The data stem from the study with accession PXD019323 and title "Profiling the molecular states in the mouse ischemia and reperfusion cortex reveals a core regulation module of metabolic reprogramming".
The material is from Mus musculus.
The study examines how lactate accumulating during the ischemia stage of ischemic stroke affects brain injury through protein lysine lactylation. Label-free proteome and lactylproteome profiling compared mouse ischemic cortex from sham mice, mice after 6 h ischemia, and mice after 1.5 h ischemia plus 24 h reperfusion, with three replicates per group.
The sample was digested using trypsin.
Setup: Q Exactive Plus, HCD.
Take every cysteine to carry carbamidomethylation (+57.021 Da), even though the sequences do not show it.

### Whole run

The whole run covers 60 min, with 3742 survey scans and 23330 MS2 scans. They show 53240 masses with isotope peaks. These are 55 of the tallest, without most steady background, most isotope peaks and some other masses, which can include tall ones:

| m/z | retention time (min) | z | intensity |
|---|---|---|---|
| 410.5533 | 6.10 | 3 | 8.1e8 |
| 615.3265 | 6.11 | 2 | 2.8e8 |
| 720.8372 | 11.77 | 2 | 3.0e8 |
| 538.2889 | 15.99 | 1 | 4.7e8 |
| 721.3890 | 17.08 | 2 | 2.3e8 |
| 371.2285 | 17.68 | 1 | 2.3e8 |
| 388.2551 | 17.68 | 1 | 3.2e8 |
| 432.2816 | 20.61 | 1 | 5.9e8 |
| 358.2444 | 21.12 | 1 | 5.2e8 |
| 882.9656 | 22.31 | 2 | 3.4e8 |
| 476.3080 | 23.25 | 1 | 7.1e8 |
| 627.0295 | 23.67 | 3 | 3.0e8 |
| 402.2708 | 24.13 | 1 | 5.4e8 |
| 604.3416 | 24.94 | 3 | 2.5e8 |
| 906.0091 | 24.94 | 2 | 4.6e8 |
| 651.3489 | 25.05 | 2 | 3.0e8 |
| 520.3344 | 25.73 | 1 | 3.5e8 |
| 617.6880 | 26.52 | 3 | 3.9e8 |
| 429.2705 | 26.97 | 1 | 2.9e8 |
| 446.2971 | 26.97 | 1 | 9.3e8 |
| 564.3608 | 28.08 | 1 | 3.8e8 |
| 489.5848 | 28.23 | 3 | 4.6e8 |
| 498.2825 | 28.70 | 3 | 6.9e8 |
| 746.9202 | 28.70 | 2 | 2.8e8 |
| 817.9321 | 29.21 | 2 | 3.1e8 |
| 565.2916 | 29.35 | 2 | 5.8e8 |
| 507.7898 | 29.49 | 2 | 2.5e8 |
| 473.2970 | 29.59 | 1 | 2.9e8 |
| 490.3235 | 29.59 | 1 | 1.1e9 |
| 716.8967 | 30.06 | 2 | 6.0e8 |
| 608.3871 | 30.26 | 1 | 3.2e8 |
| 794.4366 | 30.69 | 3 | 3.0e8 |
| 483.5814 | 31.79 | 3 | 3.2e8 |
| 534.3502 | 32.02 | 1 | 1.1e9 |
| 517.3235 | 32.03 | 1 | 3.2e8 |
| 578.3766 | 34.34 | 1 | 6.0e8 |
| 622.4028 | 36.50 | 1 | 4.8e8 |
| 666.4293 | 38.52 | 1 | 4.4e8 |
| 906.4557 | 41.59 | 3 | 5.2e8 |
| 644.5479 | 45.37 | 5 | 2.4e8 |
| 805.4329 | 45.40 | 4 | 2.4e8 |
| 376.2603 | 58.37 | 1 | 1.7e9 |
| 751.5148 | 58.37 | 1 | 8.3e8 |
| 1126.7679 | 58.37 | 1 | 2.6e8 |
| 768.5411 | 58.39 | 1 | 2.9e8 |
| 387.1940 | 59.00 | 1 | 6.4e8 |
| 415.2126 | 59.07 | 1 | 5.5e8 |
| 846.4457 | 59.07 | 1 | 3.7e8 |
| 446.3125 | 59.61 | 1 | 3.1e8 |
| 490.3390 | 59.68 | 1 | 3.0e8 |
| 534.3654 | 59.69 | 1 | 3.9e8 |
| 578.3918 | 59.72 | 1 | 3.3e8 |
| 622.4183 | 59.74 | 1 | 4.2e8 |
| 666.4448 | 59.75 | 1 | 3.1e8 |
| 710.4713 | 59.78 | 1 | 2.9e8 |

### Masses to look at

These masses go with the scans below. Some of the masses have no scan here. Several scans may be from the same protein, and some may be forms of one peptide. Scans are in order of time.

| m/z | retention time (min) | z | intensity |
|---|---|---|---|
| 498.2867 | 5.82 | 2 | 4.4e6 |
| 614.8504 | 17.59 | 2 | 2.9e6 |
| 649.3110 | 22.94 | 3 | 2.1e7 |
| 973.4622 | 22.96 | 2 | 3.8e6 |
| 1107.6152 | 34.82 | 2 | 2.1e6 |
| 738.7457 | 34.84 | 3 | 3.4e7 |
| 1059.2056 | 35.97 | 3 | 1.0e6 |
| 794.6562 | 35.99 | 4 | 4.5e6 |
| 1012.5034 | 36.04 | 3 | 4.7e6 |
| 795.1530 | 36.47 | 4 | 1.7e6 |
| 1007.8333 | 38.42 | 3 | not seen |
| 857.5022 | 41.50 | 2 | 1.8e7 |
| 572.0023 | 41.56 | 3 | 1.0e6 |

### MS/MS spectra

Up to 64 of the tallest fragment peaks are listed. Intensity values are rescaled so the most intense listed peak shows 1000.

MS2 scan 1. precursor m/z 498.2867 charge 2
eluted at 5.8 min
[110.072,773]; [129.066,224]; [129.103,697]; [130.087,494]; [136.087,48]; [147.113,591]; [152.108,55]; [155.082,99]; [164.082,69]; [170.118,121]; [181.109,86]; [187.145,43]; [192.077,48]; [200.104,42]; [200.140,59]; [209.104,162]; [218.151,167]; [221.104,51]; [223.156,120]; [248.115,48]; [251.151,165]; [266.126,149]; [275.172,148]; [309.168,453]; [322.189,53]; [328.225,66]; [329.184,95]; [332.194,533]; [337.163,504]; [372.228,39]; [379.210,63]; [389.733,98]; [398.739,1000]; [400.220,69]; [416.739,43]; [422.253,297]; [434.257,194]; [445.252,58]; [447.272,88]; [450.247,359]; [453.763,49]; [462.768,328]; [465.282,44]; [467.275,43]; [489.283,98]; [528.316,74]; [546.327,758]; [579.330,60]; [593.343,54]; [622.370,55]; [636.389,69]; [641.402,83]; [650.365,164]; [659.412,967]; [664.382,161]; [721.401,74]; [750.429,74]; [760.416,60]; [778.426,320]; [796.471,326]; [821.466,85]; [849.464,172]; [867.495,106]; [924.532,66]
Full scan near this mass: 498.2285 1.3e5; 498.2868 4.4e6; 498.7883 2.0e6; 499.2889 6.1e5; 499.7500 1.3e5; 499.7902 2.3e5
Peak labels: y1 +K 147.11, y2 +A 218.15, y3 +G 275.17, y4 +G 332.19, y5 +K(+86.04) 546.33, y6 +L 659.41, y7 +H 796.47, y7 2+ 398.74, y8 2+ +A 434.26, y9 +G 924.53, y9 2+ 462.77, b2 +AG 129.07, b3 +A 200.10, b4 +H 337.16, b5 +L 450.25, b6 +K(+86.04) 664.38, b7 +G 721.40, b8 +G 778.43, b9 +A 849.46, y1-H2O 129.10, y1-NH3 130.09, y2-H2O 200.14, b8-H2O 760.42, a4 309.17, a5 422.25, a6 636.39, a8 750.43, a9 821.47, p-H2O 2+ 489.28, int. AH-CO 181.11, int. AH 209.10, int. HL-CO 223.16, int. HL 251.15, int. GAH 266.13, int. AHL 322.19, int. LK(+86.04) 328.23, int. K(+86.04)GG 329.18, int. GAHL 379.21, int. K(+86.04)GGA 400.22, int. HLK(+86.04) 465.28, immonium H 110.07
Hits:
- AGAHLK(+86.04)GGAK (prob. 90%)

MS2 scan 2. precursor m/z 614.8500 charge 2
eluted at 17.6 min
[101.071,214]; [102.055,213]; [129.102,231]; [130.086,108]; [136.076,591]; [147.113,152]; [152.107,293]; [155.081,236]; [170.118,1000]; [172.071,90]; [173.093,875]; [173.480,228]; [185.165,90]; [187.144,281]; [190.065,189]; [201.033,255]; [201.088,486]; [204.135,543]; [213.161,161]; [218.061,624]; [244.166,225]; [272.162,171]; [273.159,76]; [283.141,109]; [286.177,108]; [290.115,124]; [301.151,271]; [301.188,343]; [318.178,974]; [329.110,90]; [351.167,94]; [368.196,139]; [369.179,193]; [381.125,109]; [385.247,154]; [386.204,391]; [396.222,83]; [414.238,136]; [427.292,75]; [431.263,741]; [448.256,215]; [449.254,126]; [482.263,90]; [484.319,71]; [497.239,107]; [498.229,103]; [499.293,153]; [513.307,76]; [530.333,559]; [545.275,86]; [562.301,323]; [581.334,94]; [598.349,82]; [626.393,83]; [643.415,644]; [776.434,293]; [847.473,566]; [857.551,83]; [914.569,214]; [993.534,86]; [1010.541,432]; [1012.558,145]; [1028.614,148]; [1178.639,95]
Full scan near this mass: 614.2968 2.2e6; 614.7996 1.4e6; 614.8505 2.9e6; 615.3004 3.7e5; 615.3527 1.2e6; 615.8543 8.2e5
Peak labels: y1 +K 147.11, y2 +G 204.14, y3 +N 318.18, y4 +I 431.26, y5 +V 530.33, y6 +L 643.42, y7 +K(+86.04) 857.55, y8 +G 914.57, y9 +N 1028.61, b2 +AE 201.09, y1-H2O 129.10, y1-NH3 130.09, y3-NH3 301.15, y4-NH3 414.24, y5-NH3 513.31, y6-NH3 626.39, a2 173.09, int. GK(+86.04)L 385.25, int. NGK(+86.04) 386.20, int. K(+86.04)LV 427.29, immonium E 102.06
Hits:
- AENGK(+86.04)LVINGK (prob. 90%)

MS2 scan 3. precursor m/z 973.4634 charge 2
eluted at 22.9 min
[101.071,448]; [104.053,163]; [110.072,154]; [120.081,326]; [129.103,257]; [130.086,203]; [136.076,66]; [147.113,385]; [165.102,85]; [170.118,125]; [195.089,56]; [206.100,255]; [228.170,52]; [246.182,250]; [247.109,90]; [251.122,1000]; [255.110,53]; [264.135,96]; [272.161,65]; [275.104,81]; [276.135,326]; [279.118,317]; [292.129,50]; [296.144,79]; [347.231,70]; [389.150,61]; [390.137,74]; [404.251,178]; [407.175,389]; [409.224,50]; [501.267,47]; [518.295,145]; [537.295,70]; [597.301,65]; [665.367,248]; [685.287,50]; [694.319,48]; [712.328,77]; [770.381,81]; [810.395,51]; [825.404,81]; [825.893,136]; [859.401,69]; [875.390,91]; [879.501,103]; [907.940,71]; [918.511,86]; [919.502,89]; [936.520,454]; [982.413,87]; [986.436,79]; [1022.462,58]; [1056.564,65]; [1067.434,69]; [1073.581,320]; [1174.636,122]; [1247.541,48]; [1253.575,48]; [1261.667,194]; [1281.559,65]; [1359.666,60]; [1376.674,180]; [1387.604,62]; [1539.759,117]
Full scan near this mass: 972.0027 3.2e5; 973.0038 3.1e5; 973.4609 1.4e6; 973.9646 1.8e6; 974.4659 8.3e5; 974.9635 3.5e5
Peak labels: y1 +K 147.11, y2 +V 246.18, y3 +T 347.23, y4 +G 404.25, y5 +N 518.30, y6 +F 665.37, y7 +K(+86.04) 879.50, y8 +G 936.52, y9 +H 1073.58, y9 2+ 537.30, y10 +T 1174.64, y11 +S 1261.67, y12 +D 1376.67, y13 +Y 1539.76, y13 2+ 770.38, y15 2+ +FQ 907.94, b2 +MF 279.12, b3 +Q 407.18, b9 1067.43, b10 +K(+86.04) 1281.56, y1-H2O 129.10, y1-NH3 130.09, y2-H2O 228.17, y5-NH3 501.27, y8-H2O 918.51, y8-NH3 919.50, y9-NH3 1056.56, y12-NH3 1359.67, y14-H2O 2+ 825.40, y14-NH3 2+ 825.89, a2 251.12, a10 1253.58, int. HG 195.09, int. QY-CO 264.14, int. GK(+86.04) 272.16, int. FQ 276.14, int. QY 292.13, int. HGK(+86.04) 409.22, immonium Q 101.07, immonium M 104.05, immonium H 110.07, immonium F 120.08, immonium Y 136.08
Hits:
- MFQYDSTHGK(+86.04)FNGTVK (prob. 90%)

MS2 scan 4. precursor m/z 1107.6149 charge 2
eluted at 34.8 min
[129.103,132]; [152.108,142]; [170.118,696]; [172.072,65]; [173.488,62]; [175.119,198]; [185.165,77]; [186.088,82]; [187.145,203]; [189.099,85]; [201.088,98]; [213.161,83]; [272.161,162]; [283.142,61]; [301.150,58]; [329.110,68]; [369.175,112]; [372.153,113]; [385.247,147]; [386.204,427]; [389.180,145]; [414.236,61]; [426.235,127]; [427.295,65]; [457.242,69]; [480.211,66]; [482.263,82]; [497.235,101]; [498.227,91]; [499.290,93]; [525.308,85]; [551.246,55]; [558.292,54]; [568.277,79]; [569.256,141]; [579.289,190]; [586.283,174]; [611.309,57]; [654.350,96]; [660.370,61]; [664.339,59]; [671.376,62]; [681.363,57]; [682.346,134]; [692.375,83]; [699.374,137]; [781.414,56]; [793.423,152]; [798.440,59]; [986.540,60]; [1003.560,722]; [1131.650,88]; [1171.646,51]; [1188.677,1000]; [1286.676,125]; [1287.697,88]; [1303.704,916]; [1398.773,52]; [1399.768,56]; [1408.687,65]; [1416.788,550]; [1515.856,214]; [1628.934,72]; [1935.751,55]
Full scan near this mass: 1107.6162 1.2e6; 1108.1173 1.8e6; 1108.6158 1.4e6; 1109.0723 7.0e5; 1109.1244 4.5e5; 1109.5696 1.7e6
Relative to scan 2, this peptide measures about 985.53 Da heavier. Shared peaks include that scan's b2. Moved by the same mass: scan 2's y3 to 1303.70 (y11 here), y4 to 1416.79 (y12 here), y5 to 1515.86 (y13 here), y6 to 1628.93 (y14 here).
Peak labels: y1 +R 175.12, y4 +FQE 579.29, y5 +I 692.38, y6 +T 793.42, y8 +PI 1003.56, y9 +K 1131.65, y10 +G 1188.68, y11 +N(+0.98) 1303.70, y12 +I 1416.79, y13 +V 1515.86, y14 +L 1628.93, b2 +AE 201.09, b4 +NG 372.15, b5 +K(+86.04) 586.28, b6 +L 699.37, b7 +V 798.44, y8-NH3 986.54, y10-NH3 1171.65, y11-NH3 1286.68, y12-H2O 1398.77, y12-NH3 1399.77, b5-H2O 568.28, b5-NH3 569.26, b6-H2O 681.36, b6-NH3 682.35, b7-NH3 781.41, a5 558.29, a6 671.38, int. NG 172.07, int. LV-CO 185.17, int. LV 213.16, int. GK(+86.04) 272.16, int. N(+0.98)GK 301.15, int. GK(+86.04)L 385.25, int. NGK(+86.04) 386.20, int. IN(+0.98)GK 414.24, int. K(+86.04)LV 427.30, int. NGK(+86.04)L 499.29
Hits:
- AENGK(+86.04)LVIN(+0.98)GKPITIFQER (prob. 90%)

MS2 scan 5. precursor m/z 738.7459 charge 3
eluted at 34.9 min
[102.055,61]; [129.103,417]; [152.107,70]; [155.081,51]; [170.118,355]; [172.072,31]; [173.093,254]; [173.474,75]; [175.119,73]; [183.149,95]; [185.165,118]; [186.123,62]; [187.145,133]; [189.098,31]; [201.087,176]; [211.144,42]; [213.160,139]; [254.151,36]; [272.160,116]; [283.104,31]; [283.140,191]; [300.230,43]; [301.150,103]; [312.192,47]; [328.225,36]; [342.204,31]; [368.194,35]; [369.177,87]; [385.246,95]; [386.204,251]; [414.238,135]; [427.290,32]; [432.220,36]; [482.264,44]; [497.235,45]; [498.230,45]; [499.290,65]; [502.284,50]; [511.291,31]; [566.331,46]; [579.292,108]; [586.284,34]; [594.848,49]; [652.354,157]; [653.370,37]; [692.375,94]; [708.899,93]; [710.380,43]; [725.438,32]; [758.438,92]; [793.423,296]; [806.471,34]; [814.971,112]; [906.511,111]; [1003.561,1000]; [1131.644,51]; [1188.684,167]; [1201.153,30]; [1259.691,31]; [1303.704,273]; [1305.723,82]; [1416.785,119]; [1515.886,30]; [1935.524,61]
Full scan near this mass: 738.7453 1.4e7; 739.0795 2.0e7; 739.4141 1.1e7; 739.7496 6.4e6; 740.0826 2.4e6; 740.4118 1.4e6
Same neutral mass as scan 4, in a different charge state and at about the same time. Recurring here: scan 4's y4, y5, y6, y8, y9, y10, y11 and y12.
Peak labels: y1 +R 175.12, y3 +QE 432.22, y4 +F 579.29, y5 +I 692.38, y6 +T 793.42, y7 +I 906.51, y8 +P 1003.56, y8 2+ 502.28, y9 +K 1131.64, y9 2+ 566.33, y10 +G 1188.68, y10 2+ 594.85, y11 +N(+0.98) 1303.70, y11 2+ 652.35, y12 +I 1416.79, y12 2+ 708.90, y13 2+ +V 758.44, y14 2+ +L 814.97, b2 +AE 201.09, b5 +NGK(+86.04) 586.28, y14-NH3 2+ 806.47, a2 173.09, int. NG 172.07, int. PI-CO 183.15, int. LV-CO 185.17, int. GK 186.12, int. PI 211.14, int. LV 213.16, int. GK(+86.04) 272.16, int. K(+86.04)L-CO 300.23, int. N(+0.98)GK 301.15, int. PIT 312.19, int. K(+86.04)L 328.23, int. GK(+86.04)L 385.25, int. NGK(+86.04) 386.20, int. IN(+0.98)GK 414.24, int. K(+86.04)LV 427.29, int. NGK(+86.04)L 499.29, immonium E 102.06
Hits:
- AENGK(+86.04)LVIN(+0.98)GKPITIFQER (prob. 90%)

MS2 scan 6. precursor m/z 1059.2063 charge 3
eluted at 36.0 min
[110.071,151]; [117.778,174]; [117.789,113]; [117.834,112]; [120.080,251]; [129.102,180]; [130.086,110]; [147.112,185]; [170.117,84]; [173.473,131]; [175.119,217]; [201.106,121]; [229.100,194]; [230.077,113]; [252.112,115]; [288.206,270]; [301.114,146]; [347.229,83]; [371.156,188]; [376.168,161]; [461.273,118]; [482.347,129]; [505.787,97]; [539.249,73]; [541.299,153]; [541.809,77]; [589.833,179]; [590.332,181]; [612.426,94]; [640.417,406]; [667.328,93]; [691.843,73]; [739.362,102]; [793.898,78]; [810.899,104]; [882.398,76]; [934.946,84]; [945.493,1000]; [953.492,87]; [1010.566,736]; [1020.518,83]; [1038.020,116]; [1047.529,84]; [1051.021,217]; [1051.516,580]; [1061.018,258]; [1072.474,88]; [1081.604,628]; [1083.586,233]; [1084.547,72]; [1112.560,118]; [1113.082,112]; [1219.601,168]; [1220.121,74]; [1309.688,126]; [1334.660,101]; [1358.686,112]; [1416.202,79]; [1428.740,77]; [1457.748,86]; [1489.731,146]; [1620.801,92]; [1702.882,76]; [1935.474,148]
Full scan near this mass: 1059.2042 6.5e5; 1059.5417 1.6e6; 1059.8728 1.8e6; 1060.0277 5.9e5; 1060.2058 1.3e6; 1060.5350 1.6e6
Peak labels: y1 +K 147.11, y3 +SL 347.23, y4 +N 461.27, y6 +YD 739.36, y7 +K(+86.04) 953.49, y9 +HE 1219.60, y10 2+ +N 667.33, y12 +GV 1489.73, y13 +M 1620.80, y13 2+ 810.90, b4 482.35, b6 +SA 640.42, b10 1010.57, b10 2+ 505.79, b11 +A 1081.60, b11 2+ 541.30, b12 2+ +P 589.83, b13 +M 1309.69, b20 2+ 1047.53, y1-H2O 129.10, y1-NH3 130.09, b2-NH3 2+ 120.08, int. PSAD 371.16, int. PMF 376.17, int. PSADAP 539.25, immonium H 110.07, b12 2+ isotope 590.33
Hits:
- RVIISAPSADAPMFVMGVNHEK(+86.04)YDNSLK (prob. 90%)

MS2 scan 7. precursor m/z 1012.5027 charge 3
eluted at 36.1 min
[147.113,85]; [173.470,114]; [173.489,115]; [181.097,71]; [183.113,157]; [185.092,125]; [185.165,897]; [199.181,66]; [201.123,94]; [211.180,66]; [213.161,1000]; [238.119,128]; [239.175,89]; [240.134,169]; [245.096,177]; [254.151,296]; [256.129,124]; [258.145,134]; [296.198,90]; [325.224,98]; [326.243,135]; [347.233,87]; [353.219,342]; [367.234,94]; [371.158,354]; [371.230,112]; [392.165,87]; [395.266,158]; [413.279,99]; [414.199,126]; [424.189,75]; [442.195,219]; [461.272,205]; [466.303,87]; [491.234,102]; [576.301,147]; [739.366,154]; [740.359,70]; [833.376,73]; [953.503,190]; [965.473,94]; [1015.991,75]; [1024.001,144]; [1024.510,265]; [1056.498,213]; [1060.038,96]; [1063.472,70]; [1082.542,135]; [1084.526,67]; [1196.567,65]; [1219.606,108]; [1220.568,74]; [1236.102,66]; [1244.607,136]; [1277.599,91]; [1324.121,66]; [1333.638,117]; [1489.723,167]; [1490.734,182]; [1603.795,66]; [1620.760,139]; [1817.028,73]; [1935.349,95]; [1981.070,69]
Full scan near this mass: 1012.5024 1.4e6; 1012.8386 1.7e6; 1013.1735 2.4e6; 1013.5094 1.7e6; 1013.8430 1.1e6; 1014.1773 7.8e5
Compared with scan 6, the neutral mass is about 140.11 Da lighter. Shared peaks include scan 6's y1, y3, y4, y6, y7, y9 and y12.
Peak labels: y1 +K 147.11, y3 +SL 347.23, y4 +N 461.27, y5 +D 576.30, y6 +Y 739.37, y7 +K(+86.04) 953.50, y8 +E 1082.54, y9 +H 1219.61, y10 +N 1333.64, y12 +GV 1489.72, y13 +M 1620.76, b2 +VI 213.16, b3 +I 326.24, b4 +S 413.28, b16 1603.80, b4-H2O 395.27, b5-H2O 466.30, a2 185.17, int. IS-H2O 183.11, int. PS 185.09, int. IS 201.12, int. SAP-H2O 238.12, int. PM(+15.99) 245.10, int. SAP 256.13, int. PSAD 371.16, int. PM(+15.99)F 392.17, int. PSADA 442.20, int. PM(+15.99)FV 491.23, y12 isotope 1490.73
Hits:
- VIISAPSADAPM(+15.99)FVMGVNHEK(+86.04)YDNSLK (prob. 80%)
- VIISAPSADAPMFVM(+15.99)GVNHEK(+86.04)YDNSLK (prob. 5%)
Too few site-determining ions to place the modification firmly.

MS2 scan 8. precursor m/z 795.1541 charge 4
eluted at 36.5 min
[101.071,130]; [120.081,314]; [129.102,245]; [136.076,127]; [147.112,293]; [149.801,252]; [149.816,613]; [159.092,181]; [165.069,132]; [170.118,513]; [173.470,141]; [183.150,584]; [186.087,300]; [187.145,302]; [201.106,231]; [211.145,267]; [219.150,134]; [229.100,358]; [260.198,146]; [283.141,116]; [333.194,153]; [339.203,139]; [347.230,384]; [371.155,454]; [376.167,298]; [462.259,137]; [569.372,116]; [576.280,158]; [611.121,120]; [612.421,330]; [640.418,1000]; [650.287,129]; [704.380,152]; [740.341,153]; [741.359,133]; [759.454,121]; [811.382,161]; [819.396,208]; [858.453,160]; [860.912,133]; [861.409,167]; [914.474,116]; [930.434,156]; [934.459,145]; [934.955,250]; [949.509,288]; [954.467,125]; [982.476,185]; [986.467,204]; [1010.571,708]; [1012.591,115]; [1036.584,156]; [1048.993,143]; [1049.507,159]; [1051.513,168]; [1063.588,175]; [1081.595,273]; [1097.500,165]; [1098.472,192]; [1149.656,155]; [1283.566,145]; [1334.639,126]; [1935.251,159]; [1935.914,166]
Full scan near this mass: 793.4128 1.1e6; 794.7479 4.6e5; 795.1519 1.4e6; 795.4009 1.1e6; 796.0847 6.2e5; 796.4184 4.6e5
Peak labels: none
Hits: no confident match

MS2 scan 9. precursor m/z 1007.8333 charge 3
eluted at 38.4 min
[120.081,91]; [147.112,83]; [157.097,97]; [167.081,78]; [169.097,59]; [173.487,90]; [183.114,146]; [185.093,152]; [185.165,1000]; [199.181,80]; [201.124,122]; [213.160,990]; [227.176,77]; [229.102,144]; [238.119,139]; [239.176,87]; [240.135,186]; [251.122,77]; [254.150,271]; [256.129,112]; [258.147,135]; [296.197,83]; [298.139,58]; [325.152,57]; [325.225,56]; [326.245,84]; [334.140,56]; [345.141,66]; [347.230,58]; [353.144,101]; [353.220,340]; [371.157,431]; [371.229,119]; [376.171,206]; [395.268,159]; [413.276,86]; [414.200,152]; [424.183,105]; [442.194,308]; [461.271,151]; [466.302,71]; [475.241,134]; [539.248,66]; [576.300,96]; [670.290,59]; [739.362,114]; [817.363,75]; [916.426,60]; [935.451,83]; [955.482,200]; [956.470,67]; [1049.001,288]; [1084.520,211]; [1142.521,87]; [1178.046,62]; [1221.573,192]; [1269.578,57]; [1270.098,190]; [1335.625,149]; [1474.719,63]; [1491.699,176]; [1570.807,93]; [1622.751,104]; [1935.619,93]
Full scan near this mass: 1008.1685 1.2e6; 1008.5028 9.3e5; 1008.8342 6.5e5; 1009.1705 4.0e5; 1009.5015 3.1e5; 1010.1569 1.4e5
Peak labels: y1 +K 147.11, y3 +SL 347.23, y4 +N 461.27, y5 +D 576.30, y6 +Y 739.36, y9 +H(+15.99)EK(+72.02) 1221.57, y10 +N 1335.63, y12 +GV 1491.70, y13 +M 1622.75, y17 2+ 1049.00, y18 2+ +A 1084.52, y22 2+ 1269.58, b2 +VI 213.16, b3 +I 326.25, b4 +S 413.28, b4-H2O 395.27, b5-H2O 466.30, a2 185.17, int. GV 157.10, int. PS-H2O 167.08, int. AP 169.10, int. IS-H2O 183.11, int. PS 185.09, int. II-CO 199.18, int. IS 201.12, int. II 227.18, int. PM 229.10, int. SAP-H2O 238.12, int. SAP 256.13, int. SADA 345.14, int. PSAD 371.16, int. PMF 376.17, int. PSADA 442.19, int. PMFV 475.24, int. PSADAP 539.25, immonium F 120.08
Hits:
- VIISAPSADAPMFVMGVNH(+15.99)EK(+72.02)YDNSLK (prob. 40%)

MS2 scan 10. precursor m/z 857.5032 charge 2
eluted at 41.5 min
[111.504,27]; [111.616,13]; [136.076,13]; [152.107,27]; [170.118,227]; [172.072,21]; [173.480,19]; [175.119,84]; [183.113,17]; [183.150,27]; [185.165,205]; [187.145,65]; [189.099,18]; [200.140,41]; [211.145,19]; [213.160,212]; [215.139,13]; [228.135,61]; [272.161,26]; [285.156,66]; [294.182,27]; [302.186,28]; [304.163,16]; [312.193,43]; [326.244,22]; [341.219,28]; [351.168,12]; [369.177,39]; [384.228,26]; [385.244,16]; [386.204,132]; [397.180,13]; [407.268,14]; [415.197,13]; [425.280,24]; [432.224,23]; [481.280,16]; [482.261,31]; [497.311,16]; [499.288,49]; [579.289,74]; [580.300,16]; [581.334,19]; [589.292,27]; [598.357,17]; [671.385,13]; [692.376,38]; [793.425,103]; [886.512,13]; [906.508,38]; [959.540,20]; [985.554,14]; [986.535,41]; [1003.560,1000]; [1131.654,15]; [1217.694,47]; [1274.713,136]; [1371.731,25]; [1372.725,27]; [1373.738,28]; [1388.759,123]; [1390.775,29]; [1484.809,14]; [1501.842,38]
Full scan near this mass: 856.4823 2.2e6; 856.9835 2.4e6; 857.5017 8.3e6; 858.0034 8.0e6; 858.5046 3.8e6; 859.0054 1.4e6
Against scan 4, this peptide measures about 500.22 Da lighter. Shared peaks include scan 4's y1, y4, y5, y6 and y8.
Peak labels: y1 +R 175.12, y2 +E 304.16, y3 +Q 432.22, y4 +F 579.29, y5 +I 692.38, y6 +T 793.43, y7 +I 906.51, y8 +P 1003.56, y9 +K(+86.04) 1217.69, y10 +G 1274.71, y11 +N 1388.76, y12 +I 1501.84, b2 +LV 213.16, b3 +I 326.24, b5 +NG 497.31, y3-NH3 415.20, y8-H2O 985.55, y8-NH3 986.54, y11-NH3 1371.73, y12-NH3 1484.81, a2 185.17, int. NG 172.07, int. PI-CO 183.15, int. IT-CO 187.15, int. IN-CO 200.14, int. PI 211.15, int. IT 215.14, int. IN 228.14, int. GK(+86.04) 272.16, int. ING 285.16, int. K(+86.04)P 312.19, int. VING 384.23, int. NGK(+86.04) 386.20, int. K(+86.04)PI 425.28, int. INGK(+86.04) 499.29, y11-NH3 isotope 1372.73, y11-NH3 2nd isotope 1373.74
Hits:
- LVINGK(+86.04)PITIFQER (prob. 90%)

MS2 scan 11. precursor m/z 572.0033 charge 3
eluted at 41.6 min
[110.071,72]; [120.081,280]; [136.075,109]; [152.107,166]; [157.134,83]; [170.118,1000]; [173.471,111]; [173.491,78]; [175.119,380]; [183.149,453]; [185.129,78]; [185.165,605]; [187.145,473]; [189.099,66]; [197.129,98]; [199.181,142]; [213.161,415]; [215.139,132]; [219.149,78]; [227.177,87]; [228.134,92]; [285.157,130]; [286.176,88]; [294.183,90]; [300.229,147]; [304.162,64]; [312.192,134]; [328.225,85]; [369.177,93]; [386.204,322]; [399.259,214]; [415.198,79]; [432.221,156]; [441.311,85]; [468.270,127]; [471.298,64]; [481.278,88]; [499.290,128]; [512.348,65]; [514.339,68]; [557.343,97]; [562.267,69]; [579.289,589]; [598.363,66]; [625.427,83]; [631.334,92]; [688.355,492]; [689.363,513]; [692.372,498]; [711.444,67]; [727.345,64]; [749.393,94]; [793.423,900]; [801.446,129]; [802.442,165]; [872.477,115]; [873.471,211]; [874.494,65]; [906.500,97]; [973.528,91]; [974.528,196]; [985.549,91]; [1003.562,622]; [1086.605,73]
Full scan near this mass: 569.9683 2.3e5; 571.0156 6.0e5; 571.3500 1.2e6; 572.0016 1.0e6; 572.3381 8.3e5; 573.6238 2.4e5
Same neutral mass as scan 10, at another charge and at about the same time. Shared peaks include that scan's y1, y2, y3, y4, y5, y6, y7 and y8.
Peak labels: y1 +R 175.12, y2 +E 304.16, y3 +Q 432.22, y4 +F 579.29, y5 +I 692.37, y6 +T 793.42, y7 +I 906.50, y8 +P 1003.56, b2 +LV 213.16, b6 711.44, y3-NH3 415.20, y4-NH3 562.27, y8-H2O 985.55, a2 185.17, int. ING 285.16, int. PIT-H2O 294.18, int. PIT 312.19, int. ITI 328.23, int. NGK(+86.04) 386.20, int. INGK(+86.04) 499.29, immonium F 120.08
Hits:
- LVINGK(+86.04)PITIFQER (prob. 90%)

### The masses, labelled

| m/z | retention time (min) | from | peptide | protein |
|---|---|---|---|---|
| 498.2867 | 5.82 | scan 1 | AGAHLK(+86.04)GGAK | Gapdh |
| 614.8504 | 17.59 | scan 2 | AENGK(+86.04)LVINGK | Gapdh |
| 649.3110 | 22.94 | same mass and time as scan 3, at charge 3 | MFQYDSTHGK(+86.04)FNGTVK | Gapdh |
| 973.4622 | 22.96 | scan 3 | MFQYDSTHGK(+86.04)FNGTVK | Gapdh |
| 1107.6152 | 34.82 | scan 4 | AENGK(+86.04)LVIN(+0.98)GKPITIFQER | Gapdh |
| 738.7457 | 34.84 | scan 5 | AENGK(+86.04)LVIN(+0.98)GKPITIFQER | Gapdh |
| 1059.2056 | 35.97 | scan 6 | RVIISAPSADAPMFVMGVNHEK(+86.04)YDNSLK | Gapdh |
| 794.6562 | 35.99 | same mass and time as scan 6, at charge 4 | RVIISAPSADAPMFVMGVNHEK(+86.04)YDNSLK | Gapdh |
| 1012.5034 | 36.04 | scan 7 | VIISAPSADAPM(+15.99)FVMGVNHEK(+86.04)YDNSLK (site uncertain) | Gapdh |
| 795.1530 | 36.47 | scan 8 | no label | - |
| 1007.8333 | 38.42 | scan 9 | VIISAPSADAPMFVMGVNH(+15.99)EK(+72.02)YDNSLK (only a guess) | Gapdh, if the peptide is right |
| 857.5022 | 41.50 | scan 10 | LVINGK(+86.04)PITIFQER | Gapdh |
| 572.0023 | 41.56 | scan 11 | LVINGK(+86.04)PITIFQER | Gapdh |

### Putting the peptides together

- Scans 1, 2, 3, 4, 5, 6, 7, 10 and 11: 7 peptides of Glyceraldehyde-3-phosphate dehydrogenase (Gapdh, P16858). These scans cover residues 44-78 and 106-143 of its 333 residues. Scan 9 may belong here too.